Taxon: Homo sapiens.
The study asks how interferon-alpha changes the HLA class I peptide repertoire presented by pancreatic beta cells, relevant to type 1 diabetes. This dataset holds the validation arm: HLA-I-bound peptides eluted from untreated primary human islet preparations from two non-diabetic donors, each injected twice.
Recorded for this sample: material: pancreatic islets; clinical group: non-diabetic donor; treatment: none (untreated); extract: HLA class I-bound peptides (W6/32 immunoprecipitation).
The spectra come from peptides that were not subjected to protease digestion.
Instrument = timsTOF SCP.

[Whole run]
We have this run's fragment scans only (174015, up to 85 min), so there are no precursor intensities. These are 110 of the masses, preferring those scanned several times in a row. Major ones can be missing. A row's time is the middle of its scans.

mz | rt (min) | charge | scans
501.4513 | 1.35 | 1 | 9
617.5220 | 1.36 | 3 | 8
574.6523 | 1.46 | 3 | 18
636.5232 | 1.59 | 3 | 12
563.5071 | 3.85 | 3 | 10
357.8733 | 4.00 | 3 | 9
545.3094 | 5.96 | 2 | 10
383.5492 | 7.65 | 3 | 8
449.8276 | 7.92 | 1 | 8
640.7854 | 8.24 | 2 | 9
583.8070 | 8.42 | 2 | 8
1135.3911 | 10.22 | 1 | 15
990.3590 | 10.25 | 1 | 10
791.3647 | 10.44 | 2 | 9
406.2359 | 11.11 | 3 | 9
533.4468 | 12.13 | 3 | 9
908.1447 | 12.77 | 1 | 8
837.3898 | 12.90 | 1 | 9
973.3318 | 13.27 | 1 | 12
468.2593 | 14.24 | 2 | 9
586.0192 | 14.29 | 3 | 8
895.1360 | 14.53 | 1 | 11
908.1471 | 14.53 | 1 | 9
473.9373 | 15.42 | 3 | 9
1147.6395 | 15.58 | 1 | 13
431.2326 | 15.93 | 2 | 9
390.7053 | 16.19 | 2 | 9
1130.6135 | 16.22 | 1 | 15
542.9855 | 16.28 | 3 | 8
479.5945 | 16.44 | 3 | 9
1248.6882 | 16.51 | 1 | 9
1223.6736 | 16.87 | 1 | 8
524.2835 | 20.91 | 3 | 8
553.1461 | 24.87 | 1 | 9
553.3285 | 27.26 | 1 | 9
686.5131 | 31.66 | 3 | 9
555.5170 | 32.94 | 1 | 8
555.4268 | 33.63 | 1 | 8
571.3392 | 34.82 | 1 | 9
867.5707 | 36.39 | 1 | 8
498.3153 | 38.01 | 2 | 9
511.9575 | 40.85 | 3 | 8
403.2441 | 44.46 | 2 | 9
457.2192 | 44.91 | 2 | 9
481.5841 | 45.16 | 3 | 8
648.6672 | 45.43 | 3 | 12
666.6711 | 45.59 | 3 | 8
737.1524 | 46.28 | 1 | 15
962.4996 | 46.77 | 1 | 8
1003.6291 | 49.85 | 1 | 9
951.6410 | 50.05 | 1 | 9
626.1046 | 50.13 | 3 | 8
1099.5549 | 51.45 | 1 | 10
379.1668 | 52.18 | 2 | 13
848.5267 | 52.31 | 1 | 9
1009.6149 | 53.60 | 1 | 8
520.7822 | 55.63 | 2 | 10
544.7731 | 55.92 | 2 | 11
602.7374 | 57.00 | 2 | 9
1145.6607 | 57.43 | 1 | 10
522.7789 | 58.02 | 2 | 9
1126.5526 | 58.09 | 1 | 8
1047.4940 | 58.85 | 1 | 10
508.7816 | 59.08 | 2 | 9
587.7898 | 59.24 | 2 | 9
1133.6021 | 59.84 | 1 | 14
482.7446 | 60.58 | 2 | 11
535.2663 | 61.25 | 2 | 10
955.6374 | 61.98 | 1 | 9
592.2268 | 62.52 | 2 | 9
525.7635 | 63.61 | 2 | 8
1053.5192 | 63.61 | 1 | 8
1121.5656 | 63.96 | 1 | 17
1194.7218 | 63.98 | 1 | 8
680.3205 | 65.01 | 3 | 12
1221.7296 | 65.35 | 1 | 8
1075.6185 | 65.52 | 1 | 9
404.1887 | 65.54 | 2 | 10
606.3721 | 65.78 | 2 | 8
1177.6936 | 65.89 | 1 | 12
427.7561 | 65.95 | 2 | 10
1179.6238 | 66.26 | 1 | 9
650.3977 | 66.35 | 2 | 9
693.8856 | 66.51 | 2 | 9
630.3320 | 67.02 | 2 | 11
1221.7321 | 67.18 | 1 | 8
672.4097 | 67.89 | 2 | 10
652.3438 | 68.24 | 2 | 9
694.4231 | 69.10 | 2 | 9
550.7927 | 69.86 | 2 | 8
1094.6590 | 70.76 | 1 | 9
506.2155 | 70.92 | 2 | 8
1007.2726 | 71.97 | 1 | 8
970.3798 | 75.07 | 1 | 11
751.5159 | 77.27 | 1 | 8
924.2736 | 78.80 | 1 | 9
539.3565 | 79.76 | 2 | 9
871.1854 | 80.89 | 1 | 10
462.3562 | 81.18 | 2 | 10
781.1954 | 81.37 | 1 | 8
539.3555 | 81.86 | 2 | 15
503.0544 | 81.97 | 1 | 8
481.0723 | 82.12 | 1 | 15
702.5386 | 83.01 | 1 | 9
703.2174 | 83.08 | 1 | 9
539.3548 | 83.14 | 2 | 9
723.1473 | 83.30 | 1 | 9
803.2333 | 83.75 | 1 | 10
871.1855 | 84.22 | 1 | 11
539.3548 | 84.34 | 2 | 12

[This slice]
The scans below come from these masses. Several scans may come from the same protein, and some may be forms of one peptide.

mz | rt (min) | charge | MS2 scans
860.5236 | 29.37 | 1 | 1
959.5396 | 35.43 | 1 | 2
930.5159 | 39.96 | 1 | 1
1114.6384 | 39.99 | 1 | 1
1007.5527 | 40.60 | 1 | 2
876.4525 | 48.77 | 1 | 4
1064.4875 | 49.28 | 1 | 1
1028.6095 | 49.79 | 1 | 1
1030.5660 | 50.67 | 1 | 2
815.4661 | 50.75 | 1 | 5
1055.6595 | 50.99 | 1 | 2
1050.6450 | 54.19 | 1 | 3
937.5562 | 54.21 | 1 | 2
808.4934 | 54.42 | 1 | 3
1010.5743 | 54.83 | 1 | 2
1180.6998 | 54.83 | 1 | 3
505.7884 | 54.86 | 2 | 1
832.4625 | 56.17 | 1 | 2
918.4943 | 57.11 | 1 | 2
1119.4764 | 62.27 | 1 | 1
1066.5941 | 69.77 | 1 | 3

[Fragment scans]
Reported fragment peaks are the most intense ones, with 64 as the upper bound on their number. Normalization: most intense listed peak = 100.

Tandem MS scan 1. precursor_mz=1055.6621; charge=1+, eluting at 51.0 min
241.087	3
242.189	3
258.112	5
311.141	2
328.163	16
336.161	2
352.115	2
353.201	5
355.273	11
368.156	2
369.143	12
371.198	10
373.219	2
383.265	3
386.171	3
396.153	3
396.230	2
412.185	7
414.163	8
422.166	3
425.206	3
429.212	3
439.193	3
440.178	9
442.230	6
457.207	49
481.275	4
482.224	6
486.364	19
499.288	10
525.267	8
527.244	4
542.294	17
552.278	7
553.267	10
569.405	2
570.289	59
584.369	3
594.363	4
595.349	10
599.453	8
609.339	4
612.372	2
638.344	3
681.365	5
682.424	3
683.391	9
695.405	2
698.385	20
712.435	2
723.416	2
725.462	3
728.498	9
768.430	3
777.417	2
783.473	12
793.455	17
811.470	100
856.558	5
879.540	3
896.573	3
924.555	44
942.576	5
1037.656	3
First choice: AQQELKLLL
How sure: very strong
From: General transcription factor 3C polypeptide 3 (GTF3C3, Q9Y5Q9)
Peak annotations:
y4+ 486.364
y5+ 599.453
y6+ 728.498
y7+ 856.558
b3+ 328.163
b4+ 457.207
b5+ 570.289
b6+ 698.385
b7+ 811.470
b8+ 924.555
b4-H2O+ 439.193
b4-NH3+ 440.178
b5-H2O+ 552.278
b5-NH3+ 553.267
b6-NH3+ 681.365
b7-H2O+ 793.455
a4+ 429.212
a5+ 542.294
a7+ 783.473
LK internal 242.189
QE internal 258.112
LKL internal 355.273
QQE-H2O internal 368.156
QEL internal 371.198
QQE internal 386.171
QELK internal 499.288

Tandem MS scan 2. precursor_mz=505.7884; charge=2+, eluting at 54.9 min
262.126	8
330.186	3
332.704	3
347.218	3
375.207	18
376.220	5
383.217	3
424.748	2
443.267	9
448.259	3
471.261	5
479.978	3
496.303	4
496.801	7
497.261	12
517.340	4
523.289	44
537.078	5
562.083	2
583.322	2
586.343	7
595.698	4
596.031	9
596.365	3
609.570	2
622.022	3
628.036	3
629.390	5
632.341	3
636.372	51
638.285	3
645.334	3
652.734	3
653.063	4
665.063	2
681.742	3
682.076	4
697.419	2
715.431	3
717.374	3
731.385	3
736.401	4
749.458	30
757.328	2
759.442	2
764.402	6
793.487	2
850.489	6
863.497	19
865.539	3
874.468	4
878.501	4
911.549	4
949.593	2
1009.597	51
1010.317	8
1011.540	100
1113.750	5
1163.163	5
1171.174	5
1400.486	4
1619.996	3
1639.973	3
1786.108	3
First choice: FNIIFTQK
How sure: very strong
From: Kinesin-like protein KIF1A (KIF1A, Q12756)
Peak annotations:
y3+ 376.220
y4+ 523.289
y5+ 636.372
y6+ 749.458
y7+ 863.497
b3+ 375.207
b6+ 736.401
b4-NH3+ 471.261

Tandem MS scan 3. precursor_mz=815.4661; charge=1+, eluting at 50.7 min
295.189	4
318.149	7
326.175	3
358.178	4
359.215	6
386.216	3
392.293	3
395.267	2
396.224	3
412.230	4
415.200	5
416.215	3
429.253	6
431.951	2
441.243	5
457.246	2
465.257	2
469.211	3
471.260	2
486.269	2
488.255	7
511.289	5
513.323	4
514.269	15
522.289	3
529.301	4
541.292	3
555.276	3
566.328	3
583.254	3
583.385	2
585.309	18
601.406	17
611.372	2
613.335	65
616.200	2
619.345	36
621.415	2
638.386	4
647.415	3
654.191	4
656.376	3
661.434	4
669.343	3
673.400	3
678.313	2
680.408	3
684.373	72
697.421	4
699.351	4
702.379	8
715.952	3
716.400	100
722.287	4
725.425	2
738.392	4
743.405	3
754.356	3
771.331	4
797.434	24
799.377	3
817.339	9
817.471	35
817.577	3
First choice: VPPYGVAL
How sure: strong
From: Cleavage and polyadenylation specificity factor subunit 1 (CPSF1, Q10570)
Peak annotations:
y5+ 522.289
y6+ 619.345
y7+ 716.400
b4+ 457.246
b5+ 514.269
b6+ 613.335
b7+ 684.373
a4+ 429.253
a5+ 486.269
a7+ 656.376
PYG internal 318.149
PPY internal 358.178
PPYG internal 415.200
PYGVA internal 488.255
PPYGVA internal 585.309

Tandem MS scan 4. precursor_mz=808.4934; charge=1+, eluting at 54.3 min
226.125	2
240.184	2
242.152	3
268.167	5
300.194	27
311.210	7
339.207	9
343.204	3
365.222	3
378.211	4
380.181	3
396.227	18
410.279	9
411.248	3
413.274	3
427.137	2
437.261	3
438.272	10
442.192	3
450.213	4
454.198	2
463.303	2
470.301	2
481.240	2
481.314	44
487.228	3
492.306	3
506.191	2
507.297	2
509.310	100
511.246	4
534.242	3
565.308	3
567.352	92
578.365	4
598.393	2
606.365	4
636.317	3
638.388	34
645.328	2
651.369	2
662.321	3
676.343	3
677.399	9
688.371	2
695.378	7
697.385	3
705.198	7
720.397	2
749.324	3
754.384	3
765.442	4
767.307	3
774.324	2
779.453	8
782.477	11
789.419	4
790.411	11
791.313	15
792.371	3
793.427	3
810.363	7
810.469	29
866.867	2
First choice: AVAPGIPAL
How sure: very strong
From: Protein FAM118A (FAM118A, Q9NWS6)
Peak annotations:
y3+ 300.194
y4+ 413.274
y5+ 470.301
y6+ 567.352
y7+ 638.388
b3+ 242.152
b4+ 339.207
b5+ 396.227
b6+ 509.310
b7+ 606.365
b8+ 677.399
b5-H2O+ 378.211
a4+ 311.210
a6+ 481.314
a7+ 578.365
VAP internal 268.167
PGIP internal 365.222

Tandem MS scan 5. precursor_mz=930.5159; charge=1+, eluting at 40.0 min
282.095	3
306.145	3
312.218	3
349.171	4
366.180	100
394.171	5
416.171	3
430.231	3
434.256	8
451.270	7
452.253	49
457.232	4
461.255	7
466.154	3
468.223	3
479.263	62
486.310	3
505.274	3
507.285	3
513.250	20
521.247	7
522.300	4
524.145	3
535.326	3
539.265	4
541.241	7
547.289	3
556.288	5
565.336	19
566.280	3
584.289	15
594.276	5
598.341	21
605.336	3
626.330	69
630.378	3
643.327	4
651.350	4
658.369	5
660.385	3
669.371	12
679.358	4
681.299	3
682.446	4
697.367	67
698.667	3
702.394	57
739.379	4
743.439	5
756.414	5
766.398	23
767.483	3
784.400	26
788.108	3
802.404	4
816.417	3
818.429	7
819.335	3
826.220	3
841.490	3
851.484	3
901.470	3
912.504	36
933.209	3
First choice: IDHIFASK
How sure: very strong
From: Serine/threonine-protein kinase Kist (UHMK1, Q8TAS1)
Peak annotations:
y4+ 452.253
y5+ 565.336
y6+ 702.394
b3+ 366.180
b4+ 479.263
b5+ 626.330
b6+ 697.367
b7+ 784.400
b4-H2O+ 461.255
b6-H2O+ 679.358
b7-H2O+ 766.398
a4+ 451.270
a5+ 598.341
a6+ 669.371
a7+ 756.414
precursor-H2O+ 912.504
FAS internal 306.145
DHIF internal 513.250

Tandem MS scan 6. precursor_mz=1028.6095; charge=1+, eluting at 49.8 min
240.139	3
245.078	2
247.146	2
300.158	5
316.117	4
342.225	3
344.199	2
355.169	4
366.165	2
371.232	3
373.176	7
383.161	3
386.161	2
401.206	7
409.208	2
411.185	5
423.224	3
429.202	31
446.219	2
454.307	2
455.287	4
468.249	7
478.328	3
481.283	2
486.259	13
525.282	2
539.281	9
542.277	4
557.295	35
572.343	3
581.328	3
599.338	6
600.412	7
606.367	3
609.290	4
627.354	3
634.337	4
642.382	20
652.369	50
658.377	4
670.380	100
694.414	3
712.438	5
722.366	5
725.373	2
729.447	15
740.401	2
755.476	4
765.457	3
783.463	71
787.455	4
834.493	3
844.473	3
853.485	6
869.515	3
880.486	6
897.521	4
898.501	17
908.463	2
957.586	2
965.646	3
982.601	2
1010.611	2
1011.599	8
First choice: ALDEKLLNI
How sure: very strong
From: Cleavage and polyadenylation specificity factor subunit 1 (CPSF1, Q10570)
Peak annotations:
y5+ 600.412
y6+ 729.447
y7+ 844.473
y8+ 957.586
b3+ 300.158
b4+ 429.202
b5+ 557.295
b6+ 670.380
b7+ 783.463
b8+ 897.521
y4-H2O+ 454.307
y4-NH3+ 455.287
y6-NH3+ 712.438
b4-H2O+ 411.185
b5-H2O+ 539.281
b6-H2O+ 652.369
b7-H2O+ 765.457
b8-NH3+ 880.486
a4+ 401.206
a6+ 642.382
a7+ 755.476
a8+ 869.515
precursor-H2O+ 1010.611
precursor-NH3+ 1011.599
DE internal 245.078
DEK-H2O internal 355.169
EKL internal 371.232
DEK internal 373.176
LDEK internal 486.259

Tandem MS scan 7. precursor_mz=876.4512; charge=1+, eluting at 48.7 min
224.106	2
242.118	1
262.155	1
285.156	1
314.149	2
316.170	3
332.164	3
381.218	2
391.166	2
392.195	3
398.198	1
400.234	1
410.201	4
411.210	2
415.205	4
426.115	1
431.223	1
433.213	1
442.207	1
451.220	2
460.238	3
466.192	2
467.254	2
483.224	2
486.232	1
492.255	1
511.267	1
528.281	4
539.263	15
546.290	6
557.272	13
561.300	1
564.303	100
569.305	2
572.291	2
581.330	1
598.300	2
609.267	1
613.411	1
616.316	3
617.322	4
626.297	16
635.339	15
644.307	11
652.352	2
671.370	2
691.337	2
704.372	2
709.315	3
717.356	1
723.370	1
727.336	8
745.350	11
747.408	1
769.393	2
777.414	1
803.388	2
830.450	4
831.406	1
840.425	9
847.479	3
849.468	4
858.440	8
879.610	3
First choice: GPSAPFSTL
How sure: very strong
From: Lysine-specific demethylase 5C (KDM5C, P41229)
Peak annotations:
y4+ 467.254
y5+ 564.303
y6+ 635.339
b3+ 242.118
b5+ 410.201
b6+ 557.272
b7+ 644.307
b8+ 745.350
y5-H2O+ 546.290
y6-H2O+ 617.322
y7-H2O+ 704.372
b5-H2O+ 392.195
b6-H2O+ 539.263
b7-H2O+ 626.297
b8-H2O+ 727.336
a7+ 616.316
a8+ 717.356
precursor-H2O+ 858.440
PFS-H2O internal 314.149
APF internal 316.170
PFS internal 332.164
PFST internal 433.213
b5+ isotope 411.210

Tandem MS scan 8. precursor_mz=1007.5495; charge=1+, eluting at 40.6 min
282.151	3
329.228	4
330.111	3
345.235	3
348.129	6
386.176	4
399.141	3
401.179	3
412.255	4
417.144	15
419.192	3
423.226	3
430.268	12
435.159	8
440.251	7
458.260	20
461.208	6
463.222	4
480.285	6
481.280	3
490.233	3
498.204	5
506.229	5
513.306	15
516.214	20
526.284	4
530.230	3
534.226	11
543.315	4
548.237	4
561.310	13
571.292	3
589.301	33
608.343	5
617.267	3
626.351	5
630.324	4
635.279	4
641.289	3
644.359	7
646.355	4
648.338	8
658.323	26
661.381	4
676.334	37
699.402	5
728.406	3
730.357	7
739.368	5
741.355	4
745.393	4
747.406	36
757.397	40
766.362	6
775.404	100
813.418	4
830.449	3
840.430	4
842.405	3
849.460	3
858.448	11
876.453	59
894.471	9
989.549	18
First choice: KLSEMSVTL
How sure: very strong
From: Kinesin-like protein KIF1A (KIF1A, Q12756)
Peak annotations:
y7+ 766.362
b4+ 458.260
b5+ 589.301
b6+ 676.334
b7+ 775.404
b8+ 876.453
b4-H2O+ 440.251
b5-H2O+ 571.292
b6-H2O+ 658.323
b7-H2O+ 757.397
b8-H2O+ 858.448
a4+ 430.268
a5+ 561.310
a6+ 648.338
a7+ 747.406
precursor-H2O+ 989.549
MSVT internal 419.192
SEMS internal 435.159
LSEM internal 461.208

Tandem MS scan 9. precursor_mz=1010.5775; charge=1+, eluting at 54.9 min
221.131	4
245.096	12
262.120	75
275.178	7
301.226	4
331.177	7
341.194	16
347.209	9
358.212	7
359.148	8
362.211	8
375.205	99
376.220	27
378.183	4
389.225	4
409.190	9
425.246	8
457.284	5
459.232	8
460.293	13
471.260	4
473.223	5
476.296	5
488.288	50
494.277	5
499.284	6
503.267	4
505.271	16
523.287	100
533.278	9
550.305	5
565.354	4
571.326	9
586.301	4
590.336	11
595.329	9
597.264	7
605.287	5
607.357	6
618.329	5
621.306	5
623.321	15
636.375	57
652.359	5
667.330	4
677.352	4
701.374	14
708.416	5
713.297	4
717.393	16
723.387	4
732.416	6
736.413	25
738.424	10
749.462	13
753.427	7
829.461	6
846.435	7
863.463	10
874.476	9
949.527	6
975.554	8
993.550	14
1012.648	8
Same neutral mass as scan 2, at another charge and at about the same time. Recurring here: scan 2's b3+, b6+, y3+, y4+, y5+ and y6+.
First choice: FNIIFTQK
How sure: very strong
From: Kinesin-like protein KIF1A (KIF1A, Q12756)
Peak annotations:
y2+ 275.178
y3+ 376.220
y4+ 523.287
y5+ 636.375
y6+ 749.462
b2+ 262.120
b3+ 375.205
b4+ 488.288
b6+ 736.413
y3-H2O+ 358.212
y4-H2O+ 505.271
b4-NH3+ 471.260
b5-NH3+ 618.329
a3+ 347.209
a4+ 460.293
a6+ 708.416
precursor-NH3+ 993.550
IFT internal 362.211

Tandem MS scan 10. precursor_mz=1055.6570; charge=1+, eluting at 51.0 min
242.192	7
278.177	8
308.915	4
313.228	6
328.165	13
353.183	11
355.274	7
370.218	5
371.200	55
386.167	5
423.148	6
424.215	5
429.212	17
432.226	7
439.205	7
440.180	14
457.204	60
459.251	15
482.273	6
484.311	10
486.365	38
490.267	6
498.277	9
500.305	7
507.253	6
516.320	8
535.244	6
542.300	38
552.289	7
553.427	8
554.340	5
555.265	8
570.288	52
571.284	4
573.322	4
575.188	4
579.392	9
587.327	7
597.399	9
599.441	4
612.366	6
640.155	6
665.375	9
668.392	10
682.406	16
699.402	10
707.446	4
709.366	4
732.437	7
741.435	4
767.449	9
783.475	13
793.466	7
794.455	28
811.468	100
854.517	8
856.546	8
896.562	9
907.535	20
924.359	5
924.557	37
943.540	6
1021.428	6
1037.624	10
Same precursor as scan 1 and at about the same time. Shared peaks include scan 1's b3+, b4+, b5+, b7+, b8+, y4+, y5+ and y7+.
First choice: AQQELKLLL
How sure: very strong
From: General transcription factor 3C polypeptide 3 (GTF3C3, Q9Y5Q9)
Peak annotations:
y4+ 486.365
y5+ 599.441
y7+ 856.546
b3+ 328.165
b4+ 457.204
b5+ 570.288
b7+ 811.468
b8+ 924.557
b4-NH3+ 440.180
b7-H2O+ 793.466
b7-NH3+ 794.455
b8-NH3+ 907.535
a4+ 429.212
a5+ 542.300
a7+ 783.475
a8+ 896.562
precursor-H2O+ 1037.624
LKL internal 355.274
QQE internal 386.167
ELKL internal 484.311
b5+ isotope 571.284

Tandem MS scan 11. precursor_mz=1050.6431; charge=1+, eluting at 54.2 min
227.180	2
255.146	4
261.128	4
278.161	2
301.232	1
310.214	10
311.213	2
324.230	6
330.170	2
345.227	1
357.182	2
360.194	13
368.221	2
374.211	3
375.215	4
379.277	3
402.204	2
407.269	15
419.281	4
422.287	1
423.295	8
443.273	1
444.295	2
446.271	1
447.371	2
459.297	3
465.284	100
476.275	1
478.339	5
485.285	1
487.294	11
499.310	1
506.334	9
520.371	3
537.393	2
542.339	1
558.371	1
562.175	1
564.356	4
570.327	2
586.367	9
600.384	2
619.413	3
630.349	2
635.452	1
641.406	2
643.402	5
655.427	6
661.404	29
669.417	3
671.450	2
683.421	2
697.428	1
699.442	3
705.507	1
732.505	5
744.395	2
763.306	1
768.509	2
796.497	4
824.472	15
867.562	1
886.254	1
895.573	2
First choice: LLYPVPLVH
How sure: very strong
From: Kinesin-like protein KIF1A (KIF1A, Q12756)
Peak annotations:
y2+ 255.146
y3+ 368.221
y4+ 465.284
y5+ 564.356
y6+ 661.404
y7+ 824.472
b2+ 227.180
b4+ 487.294
b5+ 586.367
b6+ 683.421
b7+ 796.497
b8+ 895.573
a4+ 459.297
a5+ 558.371
a6+ 655.427
a7+ 768.509
YP internal 261.128
VPL internal 310.214
YPV internal 360.194
LYP internal 374.211
PVPL internal 407.269
PVPLV internal 506.334
VPL internal isotope 311.213

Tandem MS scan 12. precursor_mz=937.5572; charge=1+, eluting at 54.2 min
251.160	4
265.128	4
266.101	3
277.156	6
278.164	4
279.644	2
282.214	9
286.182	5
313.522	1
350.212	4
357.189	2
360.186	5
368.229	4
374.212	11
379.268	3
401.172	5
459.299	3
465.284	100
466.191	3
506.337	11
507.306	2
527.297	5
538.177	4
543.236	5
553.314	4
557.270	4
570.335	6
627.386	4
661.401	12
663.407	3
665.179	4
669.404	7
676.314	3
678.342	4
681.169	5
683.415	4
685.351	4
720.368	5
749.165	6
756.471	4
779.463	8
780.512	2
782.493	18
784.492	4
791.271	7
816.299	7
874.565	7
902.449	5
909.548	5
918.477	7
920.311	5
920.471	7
Compared with scan 11, the neutral mass is about 113.09 Da lighter. Recurring here: that scan's y3+, y4+ and y6+. Moved by the same mass: that scan's b4+ to 374.212 (b3+ here), b6+ to 570.335 (b5+ here), b7+ to 683.415 (b6+ here), b8+ to 782.493 (b7+ here).
First choice: LYPVPLVH
How sure: strong
From: Kinesin-like protein KIF1A (KIF1A, Q12756)
Peak annotations:
y3+ 368.229
y4+ 465.284
y6+ 661.401
b2+ 277.156
b3+ 374.212
b5+ 570.335
b6+ 683.415
b7+ 782.493
PVPLV internal 506.337

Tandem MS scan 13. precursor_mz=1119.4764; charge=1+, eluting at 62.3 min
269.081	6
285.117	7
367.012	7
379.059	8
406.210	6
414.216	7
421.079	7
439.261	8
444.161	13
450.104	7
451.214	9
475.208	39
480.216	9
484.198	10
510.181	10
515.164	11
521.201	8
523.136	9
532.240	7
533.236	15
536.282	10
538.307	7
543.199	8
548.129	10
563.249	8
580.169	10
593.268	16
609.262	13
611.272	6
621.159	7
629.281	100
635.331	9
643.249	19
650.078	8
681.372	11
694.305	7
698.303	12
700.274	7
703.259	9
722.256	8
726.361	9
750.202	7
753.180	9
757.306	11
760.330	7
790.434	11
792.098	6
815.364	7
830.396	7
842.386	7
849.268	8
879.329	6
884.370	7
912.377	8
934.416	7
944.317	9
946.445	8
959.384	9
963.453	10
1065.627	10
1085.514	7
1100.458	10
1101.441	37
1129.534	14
First choice: MPMMPGPPMM
How sure: strong
From: U1 small nuclear ribonucleoprotein C (SNRPC, P09234)
Peak annotations:
y4+ 475.208
y5+ 532.240
y6+ 629.281
y7+ 760.330
precursor-H2O+ 1101.441
PMMPGP internal 611.272

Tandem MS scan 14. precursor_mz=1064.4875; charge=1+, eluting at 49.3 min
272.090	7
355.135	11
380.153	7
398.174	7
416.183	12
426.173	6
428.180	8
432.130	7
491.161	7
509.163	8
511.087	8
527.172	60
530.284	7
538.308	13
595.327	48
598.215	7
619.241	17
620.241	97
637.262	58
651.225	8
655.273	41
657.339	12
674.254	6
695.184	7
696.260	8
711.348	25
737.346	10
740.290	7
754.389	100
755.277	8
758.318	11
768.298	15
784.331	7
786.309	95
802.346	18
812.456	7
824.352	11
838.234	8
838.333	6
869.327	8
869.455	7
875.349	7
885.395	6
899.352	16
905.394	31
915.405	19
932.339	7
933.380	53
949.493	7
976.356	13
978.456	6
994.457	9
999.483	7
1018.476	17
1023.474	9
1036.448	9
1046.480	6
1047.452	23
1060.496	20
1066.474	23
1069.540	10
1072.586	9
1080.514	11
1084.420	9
First choice: (pyro)-QQDDGKMFI
How sure: very strong
From: Heterogeneous nuclear ribonucleoprotein D-like (HNRNPDL, O14979)
Peak annotations:
y4+ 538.308
y5+ 595.327
b5+ 527.172
b6+ 655.273
b7+ 786.309
b8+ 933.380
b5-H2O+ 509.163
b6-H2O+ 637.262
b7-H2O+ 768.298
a7+ 758.318
a8+ 905.394
precursor-H2O+ 1046.480
precursor-NH3+ 1047.452
DDGK internal 416.183

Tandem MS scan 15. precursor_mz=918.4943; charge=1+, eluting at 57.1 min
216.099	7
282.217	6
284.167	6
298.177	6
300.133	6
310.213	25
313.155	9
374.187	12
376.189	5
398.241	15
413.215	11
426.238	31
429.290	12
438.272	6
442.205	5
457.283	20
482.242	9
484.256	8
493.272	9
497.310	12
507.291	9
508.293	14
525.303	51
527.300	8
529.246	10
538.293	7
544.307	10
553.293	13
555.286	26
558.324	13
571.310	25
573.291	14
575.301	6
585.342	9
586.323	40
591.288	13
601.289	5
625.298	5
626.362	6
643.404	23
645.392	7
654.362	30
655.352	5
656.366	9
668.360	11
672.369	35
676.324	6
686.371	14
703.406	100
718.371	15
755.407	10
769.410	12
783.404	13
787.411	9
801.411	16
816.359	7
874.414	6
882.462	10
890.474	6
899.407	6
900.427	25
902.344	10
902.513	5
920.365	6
First choice: SQPIVFEV
How sure: very strong
From: Kinesin-like protein KIF1A (KIF1A, Q12756)
Peak annotations:
y4+ 493.272
y6+ 703.406
b2+ 216.099
b3+ 313.155
b4+ 426.238
b5+ 525.303
b6+ 672.369
b7+ 801.411
y3-H2O+ 376.189
b5-H2O+ 507.291
b5-NH3+ 508.293
b6-H2O+ 654.362
b6-NH3+ 655.352
b7-H2O+ 783.404
a4+ 398.241
a5+ 497.310
PIV internal 310.213
QPIV internal 438.272
PIVF internal 457.283
PIVFE internal 586.323

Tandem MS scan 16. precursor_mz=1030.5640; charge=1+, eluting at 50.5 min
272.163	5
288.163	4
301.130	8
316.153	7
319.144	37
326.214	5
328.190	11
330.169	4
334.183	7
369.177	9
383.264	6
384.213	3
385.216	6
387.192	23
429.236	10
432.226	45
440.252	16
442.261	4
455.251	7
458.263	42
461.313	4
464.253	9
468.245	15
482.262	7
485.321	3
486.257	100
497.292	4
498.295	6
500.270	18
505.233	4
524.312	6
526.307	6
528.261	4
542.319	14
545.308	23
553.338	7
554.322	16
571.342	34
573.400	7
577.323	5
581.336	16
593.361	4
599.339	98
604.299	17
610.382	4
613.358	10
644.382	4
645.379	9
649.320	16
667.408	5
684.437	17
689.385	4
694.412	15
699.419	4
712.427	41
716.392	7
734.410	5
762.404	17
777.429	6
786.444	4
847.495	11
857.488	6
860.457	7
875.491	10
First choice: GLTDVILYH
How sure: very strong
From: Heterogeneous nuclear ribonucleoprotein Q (SYNCRIP, O60506)
Peak annotations:
y2+ 319.144
y3+ 432.226
y4+ 545.308
y5+ 644.382
y7+ 860.457
b3+ 272.163
b4+ 387.192
b5+ 486.257
b6+ 599.339
b7+ 712.427
b8+ 875.491
y2-H2O+ 301.130
b4-H2O+ 369.177
b5-H2O+ 468.245
b6-H2O+ 581.336
b7-H2O+ 694.412
b8-H2O+ 857.488
a5+ 458.263
a6+ 571.342
a7+ 684.437
a8+ 847.495
TDV internal 316.153
DVI internal 328.190
LTD internal 330.169
LTDV internal 429.236

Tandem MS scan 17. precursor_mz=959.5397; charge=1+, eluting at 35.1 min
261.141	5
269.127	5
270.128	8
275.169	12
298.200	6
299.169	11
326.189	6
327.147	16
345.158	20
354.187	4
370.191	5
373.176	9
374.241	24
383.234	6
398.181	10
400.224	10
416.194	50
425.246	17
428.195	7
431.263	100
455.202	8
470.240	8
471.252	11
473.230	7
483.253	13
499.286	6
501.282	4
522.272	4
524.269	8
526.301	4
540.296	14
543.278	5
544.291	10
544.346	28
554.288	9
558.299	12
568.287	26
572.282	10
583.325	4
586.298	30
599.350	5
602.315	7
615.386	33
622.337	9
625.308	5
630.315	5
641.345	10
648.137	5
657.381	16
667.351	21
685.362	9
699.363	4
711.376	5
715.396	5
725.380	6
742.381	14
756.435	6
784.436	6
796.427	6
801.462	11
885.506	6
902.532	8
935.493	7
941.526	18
First choice: GTWALGVGAK
How sure: very strong
From: Transmembrane protein 177 (TMEM177, Q53S58)
Peak annotations:
y3+ 275.169
y4+ 374.241
y5+ 431.263
y6+ 544.346
y7+ 615.386
y8+ 801.462
b3+ 345.158
b4+ 416.194
b6+ 586.298
b7+ 685.362
b8+ 742.381
y8-NH3+ 784.436
b6-H2O+ 568.287
b7-H2O+ 667.351
a6+ 558.299
a7+ 657.381
precursor-H2O+ 941.526

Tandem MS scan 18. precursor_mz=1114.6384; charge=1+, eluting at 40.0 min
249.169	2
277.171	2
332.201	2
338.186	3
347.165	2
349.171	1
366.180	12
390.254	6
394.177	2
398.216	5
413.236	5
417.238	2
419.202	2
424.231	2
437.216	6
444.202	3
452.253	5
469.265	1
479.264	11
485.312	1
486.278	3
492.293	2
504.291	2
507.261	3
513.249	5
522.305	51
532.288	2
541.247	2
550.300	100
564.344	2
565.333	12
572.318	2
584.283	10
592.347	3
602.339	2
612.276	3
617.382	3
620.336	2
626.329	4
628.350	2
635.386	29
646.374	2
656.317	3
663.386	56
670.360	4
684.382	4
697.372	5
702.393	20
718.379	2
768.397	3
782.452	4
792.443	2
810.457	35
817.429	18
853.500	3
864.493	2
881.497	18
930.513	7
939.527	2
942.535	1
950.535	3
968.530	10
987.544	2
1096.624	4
Compared with scan 5, this peptide measures about 184.12 Da heavier. The peaks in common include that scan's y4+, y5+ and y6+. Moved by the same mass: scan 5's b3+ to 550.300 (b5+ here), b4+ to 663.386 (b6+ here), b5+ to 810.457 (b7+ here), b6+ to 881.497 (b8+ here), b7+ to 968.530 (b9+ here).
First choice: AIIDHIFASK
How sure: very strong
From: Serine/threonine-protein kinase Kist (UHMK1, Q8TAS1)
Peak annotations:
y4+ 452.253
y5+ 565.333
y6+ 702.393
y7+ 817.429
y8+ 930.513
b4+ 413.236
b5+ 550.300
b6+ 663.386
b7+ 810.457
b8+ 881.497
b9+ 968.530
y6-H2O+ 684.382
b5-H2O+ 532.288
b7-H2O+ 792.443
b9-H2O+ 950.535
a5+ 522.305
a6+ 635.386
a7+ 782.452
a8+ 853.500
precursor-H2O+ 1096.624
IFA internal 332.201
IDH internal 366.180
HIF internal 398.216
HIFA internal 469.265
IIDH internal 479.264
DHIF internal 513.249

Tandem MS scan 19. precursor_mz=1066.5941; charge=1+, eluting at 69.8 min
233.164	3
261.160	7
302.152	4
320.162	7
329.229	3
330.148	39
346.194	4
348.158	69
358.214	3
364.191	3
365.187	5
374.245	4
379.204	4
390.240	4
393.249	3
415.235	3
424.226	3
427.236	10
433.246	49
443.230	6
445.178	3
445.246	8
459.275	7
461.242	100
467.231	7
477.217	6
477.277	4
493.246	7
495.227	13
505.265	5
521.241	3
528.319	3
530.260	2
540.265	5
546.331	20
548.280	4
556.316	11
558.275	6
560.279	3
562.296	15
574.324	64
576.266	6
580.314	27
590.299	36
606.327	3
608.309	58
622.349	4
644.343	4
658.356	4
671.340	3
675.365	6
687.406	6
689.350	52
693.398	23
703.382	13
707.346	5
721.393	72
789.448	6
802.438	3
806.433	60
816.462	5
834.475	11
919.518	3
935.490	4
First choice: FLPSYIIDV
How sure: very strong
From: Cleavage and polyadenylation specificity factor subunit 1 (CPSF1, Q10570)
Peak annotations:
y3+ 346.194
y4+ 459.275
y5+ 622.349
y7+ 806.433
y8+ 919.518
b2+ 261.160
b3+ 358.214
b4+ 445.246
b5+ 608.309
b6+ 721.393
b7+ 834.475
b4-H2O+ 427.236
b5-H2O+ 590.299
b6-H2O+ 703.382
b7-H2O+ 816.462
a2+ 233.164
a5+ 580.314
a6+ 693.398
PSY-H2O internal 330.148
PSY internal 348.158
SYI internal 364.191
YII internal 390.240
LPSY internal 461.242
SYII internal 477.277
YIID internal 505.265
PSYII internal 574.324
PSYIID internal 689.350

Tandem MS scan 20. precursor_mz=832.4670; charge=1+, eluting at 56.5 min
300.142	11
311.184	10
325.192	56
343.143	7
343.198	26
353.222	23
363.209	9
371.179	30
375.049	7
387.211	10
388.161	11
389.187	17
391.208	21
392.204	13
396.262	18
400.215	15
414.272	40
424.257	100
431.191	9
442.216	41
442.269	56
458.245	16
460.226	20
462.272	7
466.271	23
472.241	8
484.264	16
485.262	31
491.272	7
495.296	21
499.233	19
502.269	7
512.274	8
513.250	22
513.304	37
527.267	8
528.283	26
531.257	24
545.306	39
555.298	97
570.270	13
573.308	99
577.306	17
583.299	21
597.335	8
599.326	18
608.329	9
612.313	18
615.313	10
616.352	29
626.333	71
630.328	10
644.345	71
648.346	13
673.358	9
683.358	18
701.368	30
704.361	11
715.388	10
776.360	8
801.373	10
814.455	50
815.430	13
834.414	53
First choice: ALASVMAGL
How sure: very strong
From: Cationic amino acid transporter 2 (SLC7A2, P52569)
Peak annotations:
y4+ 391.208
y6+ 577.306
y7+ 648.346
b4+ 343.198
b5+ 442.269
b6+ 573.308
b7+ 644.345
b8+ 701.368
y7-H2O+ 630.328
b4-H2O+ 325.192
b5-H2O+ 424.257
b6-H2O+ 555.298
b7-H2O+ 626.333
b8-H2O+ 683.358
a5+ 414.272
a6+ 545.306
a7+ 616.352
precursor-H2O+ 814.455
precursor-NH3+ 815.430
ASVM internal 389.187

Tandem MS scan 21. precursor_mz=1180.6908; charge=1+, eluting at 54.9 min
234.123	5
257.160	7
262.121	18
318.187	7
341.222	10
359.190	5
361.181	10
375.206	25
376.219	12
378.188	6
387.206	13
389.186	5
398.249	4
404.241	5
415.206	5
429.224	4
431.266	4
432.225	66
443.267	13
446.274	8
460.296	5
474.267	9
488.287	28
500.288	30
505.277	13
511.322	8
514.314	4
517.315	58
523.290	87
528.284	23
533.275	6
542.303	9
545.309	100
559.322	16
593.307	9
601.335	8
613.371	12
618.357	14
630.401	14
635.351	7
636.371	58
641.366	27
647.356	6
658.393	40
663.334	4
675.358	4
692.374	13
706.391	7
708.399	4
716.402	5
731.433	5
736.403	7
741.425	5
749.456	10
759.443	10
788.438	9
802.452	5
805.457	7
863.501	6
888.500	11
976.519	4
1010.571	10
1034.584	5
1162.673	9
Against scan 9, this peptide measures about 170.11 Da heavier. Recurring here: scan 9's y3+, y4+, y5+ and y6+. Moved by the same mass: scan 9's b2+ to 432.225 (b4+ here), b3+ to 545.309 (b5+ here), b4+ to 658.393 (b6+ here).
First choice: AVFNIIFTQK
How sure: very strong
From: Kinesin-like protein KIF1A (KIF1A, Q12756)
Peak annotations:
y3+ 376.219
y4+ 523.290
y5+ 636.371
y6+ 749.456
y7+ 863.501
y8+ 1010.571
b3+ 318.187
b4+ 432.225
b5+ 545.309
b6+ 658.393
b7+ 805.457
y2-H2O+ 257.160
y4-H2O+ 505.277
y5-H2O+ 618.357
b5-NH3+ 528.284
b6-NH3+ 641.366
b7-NH3+ 788.438
b8-H2O+ 888.500
a5+ 517.315
a6+ 630.401
precursor-H2O+ 1162.673
FN-CO internal 234.123
FN internal 262.121
NII internal 341.222
FNI internal 375.206
VFNI internal 474.267
FNII internal 488.287

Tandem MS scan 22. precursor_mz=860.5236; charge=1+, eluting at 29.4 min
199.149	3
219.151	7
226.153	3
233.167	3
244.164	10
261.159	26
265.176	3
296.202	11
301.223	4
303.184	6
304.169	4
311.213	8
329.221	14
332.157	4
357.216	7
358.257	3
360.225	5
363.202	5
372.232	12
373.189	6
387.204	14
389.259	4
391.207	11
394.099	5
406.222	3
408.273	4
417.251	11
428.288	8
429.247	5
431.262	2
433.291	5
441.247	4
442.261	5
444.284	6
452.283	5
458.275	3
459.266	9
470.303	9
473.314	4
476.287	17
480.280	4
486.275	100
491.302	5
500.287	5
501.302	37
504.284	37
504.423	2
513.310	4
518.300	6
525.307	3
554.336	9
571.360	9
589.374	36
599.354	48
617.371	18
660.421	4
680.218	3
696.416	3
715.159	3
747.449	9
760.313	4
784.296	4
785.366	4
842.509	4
First choice: LFVGSIPK
How sure: strong
From: Heterogeneous nuclear ribonucleoprotein Q (SYNCRIP, O60506) (or a close relative)
Peak annotations:
y2+ 244.164
y4+ 444.284
y5+ 501.302
y7+ 747.449
b2+ 261.159
b3+ 360.225
b4+ 417.251
b5+ 504.284
b6+ 617.371
y2-H2O+ 226.153
b5-H2O+ 486.275
b6-H2O+ 599.354
b7-H2O+ 696.416
a2+ 233.167
a4+ 389.259
a5+ 476.287
a6+ 589.374
precursor-H2O+ 842.509
FVG internal 304.169
VGSI internal 357.216

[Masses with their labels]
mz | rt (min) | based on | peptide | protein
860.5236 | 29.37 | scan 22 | LFVGSIPK | SYNCRIP (or a close relative)
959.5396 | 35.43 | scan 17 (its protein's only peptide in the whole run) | GTWALGVGAK | TMEM177 (rests on one peptide)
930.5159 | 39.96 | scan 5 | IDHIFASK | UHMK1
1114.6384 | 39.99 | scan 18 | AIIDHIFASK | UHMK1
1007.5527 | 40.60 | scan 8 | KLSEMSVTL | KIF1A
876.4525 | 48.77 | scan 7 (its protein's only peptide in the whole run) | GPSAPFSTL | KDM5C (rests on one peptide)
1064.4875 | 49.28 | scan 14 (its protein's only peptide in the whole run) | (pyro)-QQDDGKMFI | HNRNPDL (rests on one peptide)
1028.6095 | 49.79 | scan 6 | ALDEKLLNI | CPSF1
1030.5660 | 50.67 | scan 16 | GLTDVILYH | SYNCRIP
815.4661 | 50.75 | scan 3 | VPPYGVAL | CPSF1
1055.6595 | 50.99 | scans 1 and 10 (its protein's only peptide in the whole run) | AQQELKLLL | GTF3C3 (rests on one peptide)
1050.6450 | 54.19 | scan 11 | LLYPVPLVH | KIF1A
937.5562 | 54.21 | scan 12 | LYPVPLVH | KIF1A
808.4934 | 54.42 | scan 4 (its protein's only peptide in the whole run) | AVAPGIPAL | FAM118A (rests on one peptide)
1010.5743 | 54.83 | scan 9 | FNIIFTQK | KIF1A
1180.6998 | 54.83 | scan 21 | AVFNIIFTQK | KIF1A
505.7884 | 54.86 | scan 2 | FNIIFTQK | KIF1A
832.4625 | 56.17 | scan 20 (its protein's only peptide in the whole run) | ALASVMAGL | SLC7A2 (rests on one peptide)
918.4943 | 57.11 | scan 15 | SQPIVFEV | KIF1A
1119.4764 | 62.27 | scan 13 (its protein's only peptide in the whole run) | MPMMPGPPMM | SNRPC (rests on one peptide)
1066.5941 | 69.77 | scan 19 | FLPSYIIDV | CPSF1

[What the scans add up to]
- Scans 2, 8, 9, 11, 12, 15 and 21: 6 peptides of Kinesin-like protein KIF1A (KIF1A, Q12756). These scans cover residues 219-228, 860-868, 1069-1076 and 1480-1488 of its 1690 residues.
- Scans 3, 6 and 19: 3 peptides of Cleavage and polyadenylation specificity factor subunit 1 (CPSF1, Q10570). These scans cover residues 185-193, 195-203 and 293-300 of its 1443 residues.
- Scans 5 and 18: 2 peptides of Serine/threonine-protein kinase Kist (UHMK1, Q8TAS1). These scans cover residues 256-265 of its 419 residues.
- Scans 16 and 22: 2 peptides of Heterogeneous nuclear ribonucleoprotein Q (SYNCRIP, O60506). These scans cover residues 245-252 and 269-277 of its 623 residues. 1 of the peptides could also come from a close relative.